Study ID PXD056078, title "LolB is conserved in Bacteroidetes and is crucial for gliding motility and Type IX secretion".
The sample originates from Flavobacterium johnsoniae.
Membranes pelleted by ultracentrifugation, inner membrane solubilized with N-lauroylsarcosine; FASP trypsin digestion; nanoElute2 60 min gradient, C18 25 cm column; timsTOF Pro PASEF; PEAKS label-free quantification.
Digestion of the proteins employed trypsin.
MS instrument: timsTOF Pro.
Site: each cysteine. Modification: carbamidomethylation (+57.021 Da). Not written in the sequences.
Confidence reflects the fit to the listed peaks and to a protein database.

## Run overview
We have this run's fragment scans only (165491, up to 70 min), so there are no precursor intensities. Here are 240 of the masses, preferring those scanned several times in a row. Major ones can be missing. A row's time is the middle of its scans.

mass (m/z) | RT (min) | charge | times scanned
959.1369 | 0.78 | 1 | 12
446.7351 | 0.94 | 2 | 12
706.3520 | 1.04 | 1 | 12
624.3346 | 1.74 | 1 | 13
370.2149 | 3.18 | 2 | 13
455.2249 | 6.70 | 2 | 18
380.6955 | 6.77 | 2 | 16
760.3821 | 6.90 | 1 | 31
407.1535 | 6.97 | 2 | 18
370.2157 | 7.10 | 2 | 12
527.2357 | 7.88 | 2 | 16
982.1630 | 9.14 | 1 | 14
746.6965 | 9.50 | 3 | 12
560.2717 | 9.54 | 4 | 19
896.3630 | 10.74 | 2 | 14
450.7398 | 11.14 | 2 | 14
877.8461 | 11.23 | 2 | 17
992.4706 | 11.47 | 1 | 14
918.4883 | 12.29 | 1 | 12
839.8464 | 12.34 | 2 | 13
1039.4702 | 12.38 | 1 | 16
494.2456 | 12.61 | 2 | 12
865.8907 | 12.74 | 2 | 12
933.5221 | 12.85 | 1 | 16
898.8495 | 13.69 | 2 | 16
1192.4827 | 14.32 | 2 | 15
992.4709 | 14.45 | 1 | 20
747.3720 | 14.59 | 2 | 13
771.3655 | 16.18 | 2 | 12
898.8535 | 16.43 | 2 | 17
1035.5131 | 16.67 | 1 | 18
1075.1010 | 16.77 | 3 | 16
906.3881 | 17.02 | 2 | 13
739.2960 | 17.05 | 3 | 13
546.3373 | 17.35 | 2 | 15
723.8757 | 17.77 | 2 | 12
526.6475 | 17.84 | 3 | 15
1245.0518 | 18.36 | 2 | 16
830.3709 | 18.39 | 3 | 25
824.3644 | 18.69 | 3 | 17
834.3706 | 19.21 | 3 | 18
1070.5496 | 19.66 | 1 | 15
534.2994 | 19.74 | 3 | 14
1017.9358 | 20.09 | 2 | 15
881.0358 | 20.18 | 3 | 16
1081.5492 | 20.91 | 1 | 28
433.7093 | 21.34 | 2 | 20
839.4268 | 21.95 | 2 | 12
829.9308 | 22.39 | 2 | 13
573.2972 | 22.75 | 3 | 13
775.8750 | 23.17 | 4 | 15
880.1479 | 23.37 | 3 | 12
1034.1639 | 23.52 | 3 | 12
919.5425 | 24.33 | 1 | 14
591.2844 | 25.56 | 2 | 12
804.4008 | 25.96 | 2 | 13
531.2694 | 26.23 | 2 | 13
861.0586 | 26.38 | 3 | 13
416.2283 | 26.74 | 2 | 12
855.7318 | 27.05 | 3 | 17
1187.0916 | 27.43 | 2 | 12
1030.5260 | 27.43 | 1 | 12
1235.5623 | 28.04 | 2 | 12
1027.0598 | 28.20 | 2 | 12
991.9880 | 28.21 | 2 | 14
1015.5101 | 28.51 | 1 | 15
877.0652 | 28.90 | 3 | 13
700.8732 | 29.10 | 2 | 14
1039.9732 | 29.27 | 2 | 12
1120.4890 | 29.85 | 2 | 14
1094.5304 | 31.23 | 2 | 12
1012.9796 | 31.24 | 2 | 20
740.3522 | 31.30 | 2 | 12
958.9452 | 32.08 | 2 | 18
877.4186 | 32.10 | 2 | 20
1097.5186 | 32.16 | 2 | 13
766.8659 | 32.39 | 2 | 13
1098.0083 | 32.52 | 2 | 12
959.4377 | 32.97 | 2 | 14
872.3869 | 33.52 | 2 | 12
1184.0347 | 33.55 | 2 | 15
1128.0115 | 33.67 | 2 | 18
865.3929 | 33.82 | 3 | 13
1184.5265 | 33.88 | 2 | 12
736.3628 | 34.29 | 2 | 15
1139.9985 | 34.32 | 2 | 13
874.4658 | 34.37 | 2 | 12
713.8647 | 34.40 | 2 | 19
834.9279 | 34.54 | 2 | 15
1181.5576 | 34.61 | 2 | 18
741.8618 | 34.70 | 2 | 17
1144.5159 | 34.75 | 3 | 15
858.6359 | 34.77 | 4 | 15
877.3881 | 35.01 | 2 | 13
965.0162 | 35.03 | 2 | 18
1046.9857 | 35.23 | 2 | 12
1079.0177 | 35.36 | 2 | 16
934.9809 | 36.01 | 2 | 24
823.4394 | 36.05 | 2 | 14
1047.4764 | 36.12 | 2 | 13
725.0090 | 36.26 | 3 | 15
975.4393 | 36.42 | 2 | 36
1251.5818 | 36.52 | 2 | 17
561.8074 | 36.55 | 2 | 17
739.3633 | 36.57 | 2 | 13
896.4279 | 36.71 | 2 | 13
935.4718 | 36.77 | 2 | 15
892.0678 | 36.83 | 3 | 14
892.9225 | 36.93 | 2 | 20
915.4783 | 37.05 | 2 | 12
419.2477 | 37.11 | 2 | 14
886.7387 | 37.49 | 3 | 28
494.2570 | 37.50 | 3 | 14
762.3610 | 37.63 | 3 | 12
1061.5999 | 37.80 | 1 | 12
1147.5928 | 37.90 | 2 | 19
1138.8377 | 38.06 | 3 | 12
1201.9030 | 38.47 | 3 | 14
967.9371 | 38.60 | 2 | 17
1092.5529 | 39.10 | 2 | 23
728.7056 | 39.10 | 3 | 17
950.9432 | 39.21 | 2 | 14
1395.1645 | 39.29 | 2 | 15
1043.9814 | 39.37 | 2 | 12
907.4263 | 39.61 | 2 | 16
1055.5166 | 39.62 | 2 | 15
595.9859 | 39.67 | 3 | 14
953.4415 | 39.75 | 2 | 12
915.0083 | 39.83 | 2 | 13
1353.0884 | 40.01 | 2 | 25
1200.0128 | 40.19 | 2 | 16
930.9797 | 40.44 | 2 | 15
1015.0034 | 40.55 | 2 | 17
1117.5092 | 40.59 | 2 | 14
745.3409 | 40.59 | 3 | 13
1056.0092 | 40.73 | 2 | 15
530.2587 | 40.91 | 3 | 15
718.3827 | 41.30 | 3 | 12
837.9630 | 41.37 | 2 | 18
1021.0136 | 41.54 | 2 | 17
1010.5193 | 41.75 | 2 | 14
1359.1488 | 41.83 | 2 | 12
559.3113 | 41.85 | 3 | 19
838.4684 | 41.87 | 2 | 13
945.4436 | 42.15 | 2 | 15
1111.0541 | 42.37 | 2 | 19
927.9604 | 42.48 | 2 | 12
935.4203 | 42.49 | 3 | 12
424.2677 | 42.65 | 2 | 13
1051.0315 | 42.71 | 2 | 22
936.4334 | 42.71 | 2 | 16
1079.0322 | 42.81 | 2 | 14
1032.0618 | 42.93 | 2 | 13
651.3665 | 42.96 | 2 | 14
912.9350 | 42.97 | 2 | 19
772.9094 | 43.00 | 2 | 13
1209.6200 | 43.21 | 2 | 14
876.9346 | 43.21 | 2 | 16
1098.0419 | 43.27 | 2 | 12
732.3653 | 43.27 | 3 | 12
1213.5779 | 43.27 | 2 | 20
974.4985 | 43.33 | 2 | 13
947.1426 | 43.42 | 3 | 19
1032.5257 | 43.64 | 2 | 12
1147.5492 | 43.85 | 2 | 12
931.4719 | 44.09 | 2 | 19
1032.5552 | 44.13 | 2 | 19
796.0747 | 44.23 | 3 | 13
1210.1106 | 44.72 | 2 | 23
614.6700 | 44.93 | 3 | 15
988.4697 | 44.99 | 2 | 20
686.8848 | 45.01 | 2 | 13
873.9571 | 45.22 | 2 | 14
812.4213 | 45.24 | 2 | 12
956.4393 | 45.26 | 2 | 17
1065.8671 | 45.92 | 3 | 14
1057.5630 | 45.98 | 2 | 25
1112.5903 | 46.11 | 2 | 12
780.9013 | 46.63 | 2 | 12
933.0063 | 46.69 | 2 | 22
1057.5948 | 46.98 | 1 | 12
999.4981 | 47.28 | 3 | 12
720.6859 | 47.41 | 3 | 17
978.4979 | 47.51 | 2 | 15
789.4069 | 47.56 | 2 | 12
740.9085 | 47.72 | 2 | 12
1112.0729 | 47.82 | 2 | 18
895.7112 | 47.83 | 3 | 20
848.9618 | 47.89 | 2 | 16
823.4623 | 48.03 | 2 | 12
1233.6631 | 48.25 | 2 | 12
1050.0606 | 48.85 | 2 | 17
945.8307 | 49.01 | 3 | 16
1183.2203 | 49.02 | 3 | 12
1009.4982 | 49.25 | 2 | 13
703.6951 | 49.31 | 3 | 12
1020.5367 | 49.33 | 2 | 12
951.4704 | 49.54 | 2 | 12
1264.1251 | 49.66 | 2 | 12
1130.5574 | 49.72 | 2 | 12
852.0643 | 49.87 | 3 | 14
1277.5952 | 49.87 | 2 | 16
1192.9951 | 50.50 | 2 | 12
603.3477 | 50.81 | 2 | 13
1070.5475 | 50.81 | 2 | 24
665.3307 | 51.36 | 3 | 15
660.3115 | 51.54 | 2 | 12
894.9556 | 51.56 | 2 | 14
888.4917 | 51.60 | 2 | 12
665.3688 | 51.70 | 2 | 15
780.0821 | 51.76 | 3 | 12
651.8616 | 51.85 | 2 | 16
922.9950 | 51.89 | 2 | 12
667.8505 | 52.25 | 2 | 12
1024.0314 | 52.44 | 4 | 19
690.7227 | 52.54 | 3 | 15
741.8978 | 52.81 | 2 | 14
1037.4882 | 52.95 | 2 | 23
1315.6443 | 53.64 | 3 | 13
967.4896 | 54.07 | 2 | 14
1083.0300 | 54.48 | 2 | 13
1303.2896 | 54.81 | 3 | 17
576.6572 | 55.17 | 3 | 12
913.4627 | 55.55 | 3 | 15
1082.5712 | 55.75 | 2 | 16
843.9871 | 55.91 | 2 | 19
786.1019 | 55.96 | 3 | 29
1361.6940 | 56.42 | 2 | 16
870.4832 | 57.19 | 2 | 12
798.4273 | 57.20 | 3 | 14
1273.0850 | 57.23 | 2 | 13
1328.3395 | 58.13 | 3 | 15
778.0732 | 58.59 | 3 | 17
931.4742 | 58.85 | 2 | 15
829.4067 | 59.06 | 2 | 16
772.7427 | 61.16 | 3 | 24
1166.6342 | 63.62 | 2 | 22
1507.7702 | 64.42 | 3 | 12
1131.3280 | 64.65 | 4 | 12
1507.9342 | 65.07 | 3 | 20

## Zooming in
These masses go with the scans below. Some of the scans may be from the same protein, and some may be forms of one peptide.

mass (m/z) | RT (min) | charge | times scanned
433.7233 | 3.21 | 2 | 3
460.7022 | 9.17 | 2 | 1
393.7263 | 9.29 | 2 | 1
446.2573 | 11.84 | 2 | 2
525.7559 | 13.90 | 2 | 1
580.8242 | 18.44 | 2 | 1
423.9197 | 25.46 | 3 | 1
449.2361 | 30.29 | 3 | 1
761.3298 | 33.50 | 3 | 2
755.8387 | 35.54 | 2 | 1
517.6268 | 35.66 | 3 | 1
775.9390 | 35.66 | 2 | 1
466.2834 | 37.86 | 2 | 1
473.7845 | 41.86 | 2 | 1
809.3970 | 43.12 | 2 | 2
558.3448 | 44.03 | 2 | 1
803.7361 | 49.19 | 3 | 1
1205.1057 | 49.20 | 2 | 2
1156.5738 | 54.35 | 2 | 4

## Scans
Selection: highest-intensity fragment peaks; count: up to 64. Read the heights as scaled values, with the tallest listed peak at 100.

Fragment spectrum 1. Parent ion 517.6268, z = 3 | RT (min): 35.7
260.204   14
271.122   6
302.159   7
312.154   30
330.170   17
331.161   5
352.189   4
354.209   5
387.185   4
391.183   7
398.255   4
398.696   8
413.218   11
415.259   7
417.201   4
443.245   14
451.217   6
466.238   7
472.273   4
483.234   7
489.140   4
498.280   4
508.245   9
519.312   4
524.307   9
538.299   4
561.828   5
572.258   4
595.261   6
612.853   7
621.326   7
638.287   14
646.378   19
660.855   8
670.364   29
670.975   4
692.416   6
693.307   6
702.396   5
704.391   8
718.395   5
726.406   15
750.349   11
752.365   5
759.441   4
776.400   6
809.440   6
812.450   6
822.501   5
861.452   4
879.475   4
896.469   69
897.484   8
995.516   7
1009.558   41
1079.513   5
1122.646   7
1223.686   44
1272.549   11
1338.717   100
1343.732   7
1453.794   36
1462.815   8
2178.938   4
Ranking:
1. VLDTIISYKEELK (confidence 99%)
Source protein: N5-carboxyaminoimidazole ribonucleotide mutase (purE, A0A1M5LDH9)
Fragment matches: y11 (1338.717), y7 (896.469), y10 (1223.686), y8 (1009.558), y5 (646.378), y12 2+ (726.406), int. SYKE (508.245), b5-H2O (524.307), y11-H2O 2+ (660.855), int. TIIS (415.259), y9 (1122.646), y6 (809.440), y9 2+ (561.828), int. KEE (387.185)

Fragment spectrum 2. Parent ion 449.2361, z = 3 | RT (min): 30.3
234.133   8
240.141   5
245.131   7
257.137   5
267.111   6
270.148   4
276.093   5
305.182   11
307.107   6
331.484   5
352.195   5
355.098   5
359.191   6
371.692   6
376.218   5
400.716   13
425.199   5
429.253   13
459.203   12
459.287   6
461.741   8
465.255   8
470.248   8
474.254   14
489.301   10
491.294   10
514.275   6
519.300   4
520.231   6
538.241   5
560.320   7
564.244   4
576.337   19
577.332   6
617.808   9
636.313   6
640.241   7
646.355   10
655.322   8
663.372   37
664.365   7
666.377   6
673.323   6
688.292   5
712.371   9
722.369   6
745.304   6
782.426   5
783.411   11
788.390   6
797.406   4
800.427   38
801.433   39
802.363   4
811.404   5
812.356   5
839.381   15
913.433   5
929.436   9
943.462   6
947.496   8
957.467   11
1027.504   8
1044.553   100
Ranking:
1. LGMPFHSSIAASK (confidence 99%)
Source protein: Short-chain dehydrogenase/reductase SDR (Fjoh_3742, A5FDG5)
Fragment matches: y10 (1044.553), y8 13C (801.433), y8 (800.427), y7 (663.372), y6 (576.337), b8-H2O (839.381), y9 2+ (474.254), y8 2+ (400.716), int. FHSS (459.203), y8-NH3 (783.411), y3 (305.182), y5 (489.301), y9 (947.496), y10-NH3 (1027.504), int. PF (245.131), y4-NH3 (359.191), y4 (376.218), y8-H2O (782.426)

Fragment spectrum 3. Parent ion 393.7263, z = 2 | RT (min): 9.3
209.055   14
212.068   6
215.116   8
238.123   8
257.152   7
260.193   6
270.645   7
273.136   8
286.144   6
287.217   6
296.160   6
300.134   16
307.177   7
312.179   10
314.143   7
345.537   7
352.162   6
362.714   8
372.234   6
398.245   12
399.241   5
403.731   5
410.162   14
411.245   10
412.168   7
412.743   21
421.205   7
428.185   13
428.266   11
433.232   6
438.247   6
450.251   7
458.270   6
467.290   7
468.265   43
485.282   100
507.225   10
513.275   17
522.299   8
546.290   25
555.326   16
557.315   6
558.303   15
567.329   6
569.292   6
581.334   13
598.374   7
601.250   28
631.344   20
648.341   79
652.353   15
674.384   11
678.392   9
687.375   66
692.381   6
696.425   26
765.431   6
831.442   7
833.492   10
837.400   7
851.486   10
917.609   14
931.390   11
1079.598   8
Ranking: unidentified

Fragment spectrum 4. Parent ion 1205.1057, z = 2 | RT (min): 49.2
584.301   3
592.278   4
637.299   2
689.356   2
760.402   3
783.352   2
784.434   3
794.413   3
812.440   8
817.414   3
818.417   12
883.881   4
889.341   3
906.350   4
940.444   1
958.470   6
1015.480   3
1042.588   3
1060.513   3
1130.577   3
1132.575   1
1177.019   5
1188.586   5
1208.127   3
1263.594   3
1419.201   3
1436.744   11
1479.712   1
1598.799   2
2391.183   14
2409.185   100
Ranking:
1. INLNENIYGTFAEIGAGQETVR (confidence 90%)
Source protein: Nicotinate-nucleotide adenylyltransferase (SAMN05444388_105187, A0A1M5P0B1)
Fragment matches: b5 (584.301), b7-NH3 (794.413), y11 (1130.577), y7 (760.402), y8 (817.414), y6 (689.356), y15 (1598.799), b13 (1479.712), b10 (1132.575)

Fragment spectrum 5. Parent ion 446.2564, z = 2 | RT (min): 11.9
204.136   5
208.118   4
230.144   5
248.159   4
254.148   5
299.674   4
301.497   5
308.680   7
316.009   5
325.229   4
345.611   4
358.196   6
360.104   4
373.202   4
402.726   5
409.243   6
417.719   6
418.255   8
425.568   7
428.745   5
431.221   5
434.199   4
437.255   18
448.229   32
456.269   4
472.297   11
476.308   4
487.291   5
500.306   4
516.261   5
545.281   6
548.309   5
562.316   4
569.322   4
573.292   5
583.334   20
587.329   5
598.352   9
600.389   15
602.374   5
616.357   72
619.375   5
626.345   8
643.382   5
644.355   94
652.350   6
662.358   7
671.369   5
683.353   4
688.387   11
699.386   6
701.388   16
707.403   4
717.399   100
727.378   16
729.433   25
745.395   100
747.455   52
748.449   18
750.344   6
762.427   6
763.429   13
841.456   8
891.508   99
Ranking:
1. GSFRPVTK (confidence 98%)
Source protein: Nicotinate-nucleotide adenylyltransferase (SAMN05444388_105187, A0A1M5P0B1)
Fragment matches: a7 (717.399), b7 (745.395), p (891.508), b6 (644.355), a6 (616.357), y6 (747.455), b4 (448.229), y6-H2O (729.433), p-H2O 2+ (437.255), b7-H2O (727.378), y5 (600.389), b6-H2O (626.345), b5 (545.281), y2 (248.159), b7 2+ (373.202)

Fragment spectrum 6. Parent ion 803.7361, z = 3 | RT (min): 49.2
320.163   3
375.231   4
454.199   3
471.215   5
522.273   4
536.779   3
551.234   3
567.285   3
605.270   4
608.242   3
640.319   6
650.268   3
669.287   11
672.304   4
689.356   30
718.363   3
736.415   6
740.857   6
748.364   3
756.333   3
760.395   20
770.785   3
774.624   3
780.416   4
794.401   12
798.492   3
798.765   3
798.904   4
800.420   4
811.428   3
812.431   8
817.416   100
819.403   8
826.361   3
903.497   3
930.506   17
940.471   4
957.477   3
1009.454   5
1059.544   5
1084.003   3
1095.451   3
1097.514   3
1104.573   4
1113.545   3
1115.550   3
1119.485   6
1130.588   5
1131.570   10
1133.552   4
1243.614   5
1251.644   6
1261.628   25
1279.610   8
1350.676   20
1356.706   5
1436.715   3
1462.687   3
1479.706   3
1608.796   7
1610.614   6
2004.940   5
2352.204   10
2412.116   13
Same neutral mass as scan 4, in a different charge state and at about the same time. Recurring here: that scan's b13, y6, y7, y8 and y11.
Ranking:
1. INLNENIYGTFAEIGAGQETVR (confidence 90%)
Source protein: Nicotinate-nucleotide adenylyltransferase (SAMN05444388_105187, A0A1M5P0B1)
Fragment matches: y8 (817.416), y6 (689.356), b11-H2O (1261.628), y7 (760.395), b12 (1350.676), y9 (930.506), b7-NH3 (794.401), b11 (1279.610), a11 (1251.644), y11 (1130.588), y10 (1059.544), y3 (375.231), b13-NH3 (1462.687), b7 (811.428), int. TFA (320.163), y11-NH3 (1113.545), b10-NH3 (1115.550), b5-NH3 (567.285), b13 (1479.706), y14 2+ (718.363), b8-NH3 (957.477)

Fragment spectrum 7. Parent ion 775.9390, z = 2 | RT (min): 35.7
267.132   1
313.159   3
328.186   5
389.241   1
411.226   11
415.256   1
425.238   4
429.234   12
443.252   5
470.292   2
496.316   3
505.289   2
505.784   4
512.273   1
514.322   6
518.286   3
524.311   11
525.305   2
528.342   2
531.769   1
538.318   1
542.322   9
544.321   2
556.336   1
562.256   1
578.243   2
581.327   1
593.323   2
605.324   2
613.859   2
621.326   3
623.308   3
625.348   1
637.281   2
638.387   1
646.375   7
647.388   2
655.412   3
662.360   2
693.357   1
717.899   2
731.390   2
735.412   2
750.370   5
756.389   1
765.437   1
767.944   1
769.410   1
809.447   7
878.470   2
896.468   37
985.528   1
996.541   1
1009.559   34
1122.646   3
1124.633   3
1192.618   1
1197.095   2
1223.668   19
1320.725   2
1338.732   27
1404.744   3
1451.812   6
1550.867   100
Same neutral mass as scan 1, at another charge and at about the same time. The peaks in common include that scan's y5, y6, y7, y8, y9, y10 and y11.
Ranking:
1. VLDTIISYKEELK (confidence 99%)
Source protein: N5-carboxyaminoimidazole ribonucleotide mutase (purE, A0A1M5LDH9)
Fragment matches: p (1550.867), y7 (896.468), y8 (1009.559), y11 (1338.732), y10 (1223.668), b4 (429.234), b4-H2O (411.226), b5-H2O (524.311), b5 (542.322), y6 (809.447), y5 (646.375), y12 (1451.812), a5 (514.322), b3 (328.186), int. LDTI (443.252), y9 (1122.646), b6 (655.412), y4 (518.286), b12 (1404.744), y11-H2O (1320.725), y7-H2O (878.470), y8 2+ (505.289), y12-NH3 2+ (717.899), y3 (389.241), int. TIIS (415.256)

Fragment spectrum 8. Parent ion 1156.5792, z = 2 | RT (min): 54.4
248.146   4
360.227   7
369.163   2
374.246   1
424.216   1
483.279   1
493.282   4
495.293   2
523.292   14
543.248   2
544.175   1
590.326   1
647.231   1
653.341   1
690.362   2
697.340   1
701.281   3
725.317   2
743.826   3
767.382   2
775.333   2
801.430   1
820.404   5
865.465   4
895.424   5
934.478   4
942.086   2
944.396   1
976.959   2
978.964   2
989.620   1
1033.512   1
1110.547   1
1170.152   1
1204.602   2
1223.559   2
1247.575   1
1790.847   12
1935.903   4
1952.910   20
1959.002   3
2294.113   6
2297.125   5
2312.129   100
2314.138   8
Ranking:
1. VFLYPMLDEDGVLMNSNNLK (confidence 90%)
Source protein: Nicotinate-nucleotide adenylyltransferase (SAMN05444388_105187, A0A1M5P0B1)
Fragment matches: p (2312.129), y17 (1952.910), b4 (523.292), b3 (360.227), y16 2+ (895.424), y7 (820.404), y17-NH3 (1935.903), int. PMLDED (701.281), y11 (1204.602), y17 2+ (976.959), b10 (1223.559), y18 2+ (1033.512), y3 (374.246)

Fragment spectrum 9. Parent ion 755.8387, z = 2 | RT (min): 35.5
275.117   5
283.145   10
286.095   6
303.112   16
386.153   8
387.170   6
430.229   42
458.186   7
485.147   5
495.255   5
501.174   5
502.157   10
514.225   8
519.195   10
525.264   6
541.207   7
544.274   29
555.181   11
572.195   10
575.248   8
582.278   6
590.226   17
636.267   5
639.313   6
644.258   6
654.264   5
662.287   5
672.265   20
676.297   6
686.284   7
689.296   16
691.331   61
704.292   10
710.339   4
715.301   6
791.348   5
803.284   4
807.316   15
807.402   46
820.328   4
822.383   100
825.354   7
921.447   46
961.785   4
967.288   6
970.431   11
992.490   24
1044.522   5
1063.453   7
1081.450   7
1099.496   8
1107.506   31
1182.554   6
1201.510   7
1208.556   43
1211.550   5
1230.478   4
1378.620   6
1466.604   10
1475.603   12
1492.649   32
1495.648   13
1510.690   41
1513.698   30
Ranking:
1. NGMTDAVMFNPEGK (confidence 99%)
Source protein: Nicotinate-nucleotide adenylyltransferase (SAMN05444388_105187, A0A1M5P0B1)
Fragment matches: y7 (822.383), y6 (691.331), y8 (921.447), y11 (1208.556), y4 (430.229), y10 (1107.506), y5 (544.274), y9 (992.490), b7-NH3 (672.265), b6 (590.226), b7 (689.296), b3 (303.112), b5-NH3 (502.157), b5 (519.195), b4-H2O (386.153), b10-H2O (1063.453), b10 (1081.450), y13-H2O (1378.620), b5-H2O (501.174), a3 (275.117), b8 (820.328)
Probably co-isolated: YFTEYPAGSGQYK [z=2] - y4 (495.255), y6 (639.313), b5 (704.292), y8 (807.402), b11 (1201.510)

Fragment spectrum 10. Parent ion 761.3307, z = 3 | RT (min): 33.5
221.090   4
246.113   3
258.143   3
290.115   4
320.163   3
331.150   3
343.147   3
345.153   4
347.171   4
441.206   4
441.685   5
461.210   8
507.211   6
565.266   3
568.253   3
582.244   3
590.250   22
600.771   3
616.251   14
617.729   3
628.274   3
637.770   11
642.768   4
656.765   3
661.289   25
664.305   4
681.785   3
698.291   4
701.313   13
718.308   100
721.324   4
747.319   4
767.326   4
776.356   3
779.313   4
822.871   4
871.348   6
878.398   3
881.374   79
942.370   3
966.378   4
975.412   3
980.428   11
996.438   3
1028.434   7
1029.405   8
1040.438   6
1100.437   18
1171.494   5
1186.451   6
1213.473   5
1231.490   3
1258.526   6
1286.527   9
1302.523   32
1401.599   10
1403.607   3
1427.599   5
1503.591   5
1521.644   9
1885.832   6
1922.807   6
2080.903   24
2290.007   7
Ranking:
1. AMSAYDKDFSDAVYGAENDGR (confidence 99%)
Source protein: Nicotinate-nucleotide adenylyltransferase (SAMN05444388_105187, A0A1M5P0B1)
Fragment matches: y7 (718.308), y8 (881.374), b12 (1302.523), y6 (661.289), y5 (590.250), b11 2+ (616.251), b13 2+ (701.313), y9 (980.428), b13 (1401.599), y4 (461.210), y19 2+ (1040.438), b11-H2O (1213.473), b8 2+ (441.685), int. YG (221.090), b7 (767.326), b12-H2O 2+ (642.768), b3 (290.115), y3 (347.171), y6 2+ (331.150), b11 (1231.490), b4-H2O (343.147)

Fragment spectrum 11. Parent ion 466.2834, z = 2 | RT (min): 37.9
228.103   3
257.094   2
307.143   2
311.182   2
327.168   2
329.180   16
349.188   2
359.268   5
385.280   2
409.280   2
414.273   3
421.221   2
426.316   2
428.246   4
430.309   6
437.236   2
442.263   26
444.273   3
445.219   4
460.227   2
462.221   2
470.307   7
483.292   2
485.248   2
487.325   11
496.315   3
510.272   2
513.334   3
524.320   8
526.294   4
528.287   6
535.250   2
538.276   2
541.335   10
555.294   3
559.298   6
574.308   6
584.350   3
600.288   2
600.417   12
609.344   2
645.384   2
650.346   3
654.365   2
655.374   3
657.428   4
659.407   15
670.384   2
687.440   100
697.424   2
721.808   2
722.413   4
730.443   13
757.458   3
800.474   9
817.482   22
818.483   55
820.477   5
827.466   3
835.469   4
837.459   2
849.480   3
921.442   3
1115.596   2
Ranking:
1. LMSLQLVK (confidence 99%)
Source protein: Nicotinate-nucleotide adenylyltransferase (SAMN05444388_105187, A0A1M5P0B1)
Fragment matches: y6 (687.440), y7 (818.483), int. SLQ (329.180), y5 (600.417), y4 (487.325), y7-H2O (800.474), y3 (359.268), b5-H2O (555.294), int. MSLQ (460.227)

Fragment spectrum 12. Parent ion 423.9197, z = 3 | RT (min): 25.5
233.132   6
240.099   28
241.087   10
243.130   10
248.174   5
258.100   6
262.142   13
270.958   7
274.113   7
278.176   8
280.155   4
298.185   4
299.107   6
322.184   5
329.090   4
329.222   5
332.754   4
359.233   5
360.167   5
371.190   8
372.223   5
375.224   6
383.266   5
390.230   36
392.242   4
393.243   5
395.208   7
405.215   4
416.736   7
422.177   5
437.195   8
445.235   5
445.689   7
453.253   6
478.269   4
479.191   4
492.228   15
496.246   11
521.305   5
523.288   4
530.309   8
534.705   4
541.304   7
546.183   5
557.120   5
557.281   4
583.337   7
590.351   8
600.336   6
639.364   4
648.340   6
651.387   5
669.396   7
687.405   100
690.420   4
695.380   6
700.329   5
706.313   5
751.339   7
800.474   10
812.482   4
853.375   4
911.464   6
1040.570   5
Ranking:
1. VIEQIPSIKDK (confidence 99%)
Source protein: Nicotinate-nucleotide adenylyltransferase (SAMN05444388_105187, A0A1M5P0B1)
Fragment matches: y6 (687.405), y3 (390.230), y2 (262.142), y7 (800.474), y5 (590.351), int. IEQ (371.190), b5 (583.337), y6-H2O (669.396), y3-H2O (372.223), y9-NH3 (1040.570), y7-NH3 2+ (392.242)

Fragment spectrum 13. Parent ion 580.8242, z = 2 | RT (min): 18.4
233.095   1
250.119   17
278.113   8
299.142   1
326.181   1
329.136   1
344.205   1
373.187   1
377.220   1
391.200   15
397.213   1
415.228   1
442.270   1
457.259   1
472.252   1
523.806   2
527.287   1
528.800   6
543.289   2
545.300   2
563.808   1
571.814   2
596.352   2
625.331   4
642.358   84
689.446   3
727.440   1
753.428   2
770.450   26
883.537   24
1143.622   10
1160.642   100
Ranking:
1. NYLKPAEVAR (confidence 99%)
Source protein: Short-chain dehydrogenase/reductase SDR (Fjoh_3742, A5FDG5)
Fragment matches: p (1160.642), y6 (642.358), y7 (770.450), y8 (883.537), a2 (250.119), b3 (391.200), b2 (278.113), y6-NH3 (625.331), y5 (545.300), y7-NH3 (753.428), p-H2O 2+ (571.814), y9 2+ (523.806), y8 2+ (442.270), b3-H2O (373.187), y7-NH3 2+ (377.220), y5-H2O (527.287)

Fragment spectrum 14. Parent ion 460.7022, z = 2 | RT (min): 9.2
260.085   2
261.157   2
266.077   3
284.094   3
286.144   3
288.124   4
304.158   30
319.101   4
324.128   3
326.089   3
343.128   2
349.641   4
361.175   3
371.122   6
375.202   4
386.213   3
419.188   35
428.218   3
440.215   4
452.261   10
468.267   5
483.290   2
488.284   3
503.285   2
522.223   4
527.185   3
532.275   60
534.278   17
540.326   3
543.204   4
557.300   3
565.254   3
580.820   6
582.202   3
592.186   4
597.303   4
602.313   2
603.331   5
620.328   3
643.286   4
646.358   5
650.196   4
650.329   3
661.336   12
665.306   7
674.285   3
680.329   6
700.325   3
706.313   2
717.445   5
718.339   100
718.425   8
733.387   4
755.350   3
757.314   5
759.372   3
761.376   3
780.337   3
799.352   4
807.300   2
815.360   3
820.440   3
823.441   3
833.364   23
Ranking:
1. SDGEIDER (confidence 99%)
Source protein: Nicotinate-nucleotide adenylyltransferase (SAMN05444388_105187, A0A1M5P0B1)
Fragment matches: y6 (718.339), y4 (532.275), y3 (419.188), y2 (304.158), y7 (833.364), b4-H2O (371.122), y6-H2O (700.325), y7-H2O (815.360), b3 (260.085)

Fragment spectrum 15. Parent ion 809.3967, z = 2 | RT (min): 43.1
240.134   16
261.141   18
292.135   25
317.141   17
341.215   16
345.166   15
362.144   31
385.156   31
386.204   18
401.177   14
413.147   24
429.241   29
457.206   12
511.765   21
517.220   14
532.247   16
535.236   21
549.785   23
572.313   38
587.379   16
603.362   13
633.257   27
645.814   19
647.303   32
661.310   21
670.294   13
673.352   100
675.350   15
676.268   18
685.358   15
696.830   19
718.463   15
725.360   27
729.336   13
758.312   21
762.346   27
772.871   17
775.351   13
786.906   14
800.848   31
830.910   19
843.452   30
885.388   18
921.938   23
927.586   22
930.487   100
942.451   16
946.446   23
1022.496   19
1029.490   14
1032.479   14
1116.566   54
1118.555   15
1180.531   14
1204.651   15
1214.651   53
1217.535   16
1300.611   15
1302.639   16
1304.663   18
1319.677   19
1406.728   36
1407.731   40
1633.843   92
Ranking:
1. VDTWWSGLTPAEQK (confidence 90%)
Source protein: Uncharacterized protein (Fjoh_3349, A5FEL3)
Fragment matches: y6 (673.352), y9 (930.487), y10 (1116.566), y5 (572.313), y8 (843.452), y10-H2O 2+ (549.785), y3-H2O (386.204), y11 (1302.639), int. WWSG (517.220), b6 (775.351), b5-H2O (670.294)

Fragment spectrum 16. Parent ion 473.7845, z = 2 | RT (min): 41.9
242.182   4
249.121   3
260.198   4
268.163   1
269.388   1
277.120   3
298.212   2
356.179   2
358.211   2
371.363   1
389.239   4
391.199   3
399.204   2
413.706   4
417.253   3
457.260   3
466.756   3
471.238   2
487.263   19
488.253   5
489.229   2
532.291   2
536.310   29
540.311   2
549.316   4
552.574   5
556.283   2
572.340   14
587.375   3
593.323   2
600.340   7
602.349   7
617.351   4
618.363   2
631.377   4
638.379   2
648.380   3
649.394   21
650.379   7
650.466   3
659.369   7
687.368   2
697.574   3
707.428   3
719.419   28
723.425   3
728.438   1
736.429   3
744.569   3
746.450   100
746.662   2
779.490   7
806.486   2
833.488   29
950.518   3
Ranking:
1. ISPLFELK (confidence 99%)
Source protein: Histidine kinase (SAMN05444388_111101, A0A1M7EZZ7)
Fragment matches: y6 (746.450), y4 (536.310), y7 (833.488), y5 (649.394), int. PLFEL (600.340), y3 (389.239), y2 (260.198), y5-H2O (631.377), int. FE (277.120), int. PLF (358.211), b6 (687.368), b5-H2O (540.311), y6-H2O (728.438)

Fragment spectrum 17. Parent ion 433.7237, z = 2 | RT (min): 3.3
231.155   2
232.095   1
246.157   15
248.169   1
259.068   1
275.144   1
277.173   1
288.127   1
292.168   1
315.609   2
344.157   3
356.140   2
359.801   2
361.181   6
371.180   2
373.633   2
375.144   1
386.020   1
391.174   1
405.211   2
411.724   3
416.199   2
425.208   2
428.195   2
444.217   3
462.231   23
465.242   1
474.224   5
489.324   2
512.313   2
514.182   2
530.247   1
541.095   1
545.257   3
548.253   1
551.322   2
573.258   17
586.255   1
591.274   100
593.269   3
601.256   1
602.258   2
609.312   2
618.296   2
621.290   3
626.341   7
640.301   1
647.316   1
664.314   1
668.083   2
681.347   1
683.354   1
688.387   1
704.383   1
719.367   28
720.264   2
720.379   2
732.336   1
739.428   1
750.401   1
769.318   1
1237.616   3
Ranking:
1. FKETDAR (confidence 90%)
Source protein: Nicotinate-nucleotide adenylyltransferase (SAMN05444388_105187, A0A1M5P0B1)
Fragment matches: y5 (591.274), y6 (719.367), y4 (462.231), y5-H2O (573.258), y2 (246.157), y3 (361.181), b5 (621.290), y4-H2O (444.217), y3-NH3 (344.157), b3 (405.211), p-NH3 2+ (425.208)

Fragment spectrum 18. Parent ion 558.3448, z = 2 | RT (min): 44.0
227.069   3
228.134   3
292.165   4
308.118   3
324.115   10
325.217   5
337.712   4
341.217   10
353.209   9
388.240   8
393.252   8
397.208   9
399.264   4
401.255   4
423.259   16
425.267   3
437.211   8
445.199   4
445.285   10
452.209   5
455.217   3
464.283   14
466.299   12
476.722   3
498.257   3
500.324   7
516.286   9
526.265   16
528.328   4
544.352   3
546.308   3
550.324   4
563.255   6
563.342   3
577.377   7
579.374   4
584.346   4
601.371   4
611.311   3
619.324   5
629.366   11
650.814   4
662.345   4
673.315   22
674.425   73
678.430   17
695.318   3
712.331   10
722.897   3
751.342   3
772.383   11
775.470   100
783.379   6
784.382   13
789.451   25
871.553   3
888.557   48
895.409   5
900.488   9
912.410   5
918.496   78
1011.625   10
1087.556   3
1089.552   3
Ranking:
1. NILPAAILYK (confidence 90%)
Source protein: Nicotinate-nucleotide adenylyltransferase (SAMN05444388_105187, A0A1M5P0B1)
Fragment matches: y7 (775.470), y8 (888.557), y6 (678.430), y3 (423.259), int. PAAIL (466.299), int. PAAILY (629.366), b3 (341.217), y7 2+ (388.240), y2-H2O (292.165), b2 (228.134)

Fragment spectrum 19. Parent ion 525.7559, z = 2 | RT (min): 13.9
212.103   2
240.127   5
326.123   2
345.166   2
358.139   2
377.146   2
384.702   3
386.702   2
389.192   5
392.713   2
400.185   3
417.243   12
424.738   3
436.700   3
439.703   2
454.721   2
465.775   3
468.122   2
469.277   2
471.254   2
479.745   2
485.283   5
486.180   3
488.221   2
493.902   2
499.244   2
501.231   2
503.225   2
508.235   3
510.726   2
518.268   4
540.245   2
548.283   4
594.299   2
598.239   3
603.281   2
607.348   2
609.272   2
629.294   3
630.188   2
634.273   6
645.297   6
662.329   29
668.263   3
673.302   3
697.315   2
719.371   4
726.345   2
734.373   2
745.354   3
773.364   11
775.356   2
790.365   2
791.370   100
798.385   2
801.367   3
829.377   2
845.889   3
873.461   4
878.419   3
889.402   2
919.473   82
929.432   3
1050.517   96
Ranking:
1. MKENMIER (confidence 99%)
Source protein: Short-chain dehydrogenase/reductase SDR (Fjoh_3742, A5FDG5)
Fragment matches: y6 (791.370), y7 (919.473), y5 (662.329), y3 (417.243), y6-H2O (773.364), y5-NH3 (645.297), b5 (634.273), b3 (389.192), y4 (548.283), b4 (503.225)

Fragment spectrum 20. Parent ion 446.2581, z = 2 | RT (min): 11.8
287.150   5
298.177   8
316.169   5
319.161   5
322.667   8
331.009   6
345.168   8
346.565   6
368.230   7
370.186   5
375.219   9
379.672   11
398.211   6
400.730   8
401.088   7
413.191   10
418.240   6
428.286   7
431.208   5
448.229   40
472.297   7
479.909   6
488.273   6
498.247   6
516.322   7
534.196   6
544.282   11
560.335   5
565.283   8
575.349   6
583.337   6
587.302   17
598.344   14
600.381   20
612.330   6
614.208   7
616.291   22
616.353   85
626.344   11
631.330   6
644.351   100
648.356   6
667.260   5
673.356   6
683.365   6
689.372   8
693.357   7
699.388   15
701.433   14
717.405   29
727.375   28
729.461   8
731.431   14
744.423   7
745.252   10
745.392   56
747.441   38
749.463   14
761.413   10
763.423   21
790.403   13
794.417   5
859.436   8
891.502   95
The same precursor as scan 5 and at about the same time. The peaks in common include that scan's b4, b6, b7, y5 and y6.
Ranking:
1. GSFRPVTK (confidence 95%)
Source protein: Nicotinate-nucleotide adenylyltransferase (SAMN05444388_105187, A0A1M5P0B1)
Fragment matches: b6 (644.351), p (891.502), a6 (616.353), b7 (745.392), b4 (448.229), y6 (747.441), a7 (717.405), y5 (600.381), b6-H2O (626.344), int. PVT (298.177), b4-NH3 (431.208)

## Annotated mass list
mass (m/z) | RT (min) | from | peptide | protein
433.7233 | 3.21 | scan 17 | FKETDAR | Nicotinate-nucleotide adenylyltransferase (A0A1M5P0B1)
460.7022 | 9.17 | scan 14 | SDGEIDER | Nicotinate-nucleotide adenylyltransferase (A0A1M5P0B1)
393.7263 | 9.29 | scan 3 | unknown | -
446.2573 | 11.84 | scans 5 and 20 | GSFRPVTK | Nicotinate-nucleotide adenylyltransferase (A0A1M5P0B1)
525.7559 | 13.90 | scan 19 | MKENMIER | Short-chain dehydrogenase/reductase SDR (A5FDG5)
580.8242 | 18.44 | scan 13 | NYLKPAEVAR | Short-chain dehydrogenase/reductase SDR (A5FDG5)
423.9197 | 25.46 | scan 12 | VIEQIPSIKDK | Nicotinate-nucleotide adenylyltransferase (A0A1M5P0B1)
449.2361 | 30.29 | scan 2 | LGMPFHSSIAASK | Short-chain dehydrogenase/reductase SDR (A5FDG5)
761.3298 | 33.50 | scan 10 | AMSAYDKDFSDAVYGAENDGR | Nicotinate-nucleotide adenylyltransferase (A0A1M5P0B1)
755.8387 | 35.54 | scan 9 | NGMTDAVMFNPEGK | Nicotinate-nucleotide adenylyltransferase (A0A1M5P0B1)
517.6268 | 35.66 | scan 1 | VLDTIISYKEELK | purE
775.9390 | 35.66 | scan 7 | VLDTIISYKEELK | purE
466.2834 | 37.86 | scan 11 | LMSLQLVK | Nicotinate-nucleotide adenylyltransferase (A0A1M5P0B1)
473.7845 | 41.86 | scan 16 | ISPLFELK | Histidine kinase (A0A1M7EZZ7)
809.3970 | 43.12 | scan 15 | VDTWWSGLTPAEQK | Uncharacterized protein (A5FEL3)
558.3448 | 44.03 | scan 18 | NILPAAILYK | Nicotinate-nucleotide adenylyltransferase (A0A1M5P0B1)
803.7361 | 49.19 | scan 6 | INLNENIYGTFAEIGAGQETVR | Nicotinate-nucleotide adenylyltransferase (A0A1M5P0B1)
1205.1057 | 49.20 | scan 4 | INLNENIYGTFAEIGAGQETVR | Nicotinate-nucleotide adenylyltransferase (A0A1M5P0B1)
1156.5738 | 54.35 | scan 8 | VFLYPMLDEDGVLMNSNNLK | Nicotinate-nucleotide adenylyltransferase (A0A1M5P0B1)

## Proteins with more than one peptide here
- Scans 2, 13 and 19: 3 peptides of Short-chain dehydrogenase/reductase SDR (Fjoh_3742, A5FDG5). These scans cover residues 123-135, 177-184 and 189-198 of its 227 residues.
- Scans 4, 5, 6, 8, 9, 10, 11, 12, 14, 17, 18 and 20: 10 peptides of Nicotinate-nucleotide adenylyltransferase (SAMN05444388_105187, A0A1M5P0B1). These scans cover residues 12-22, 26-47, 62-82, 157-163, 222-253, 261-268, 305-312 and 390-409 of its 486 residues.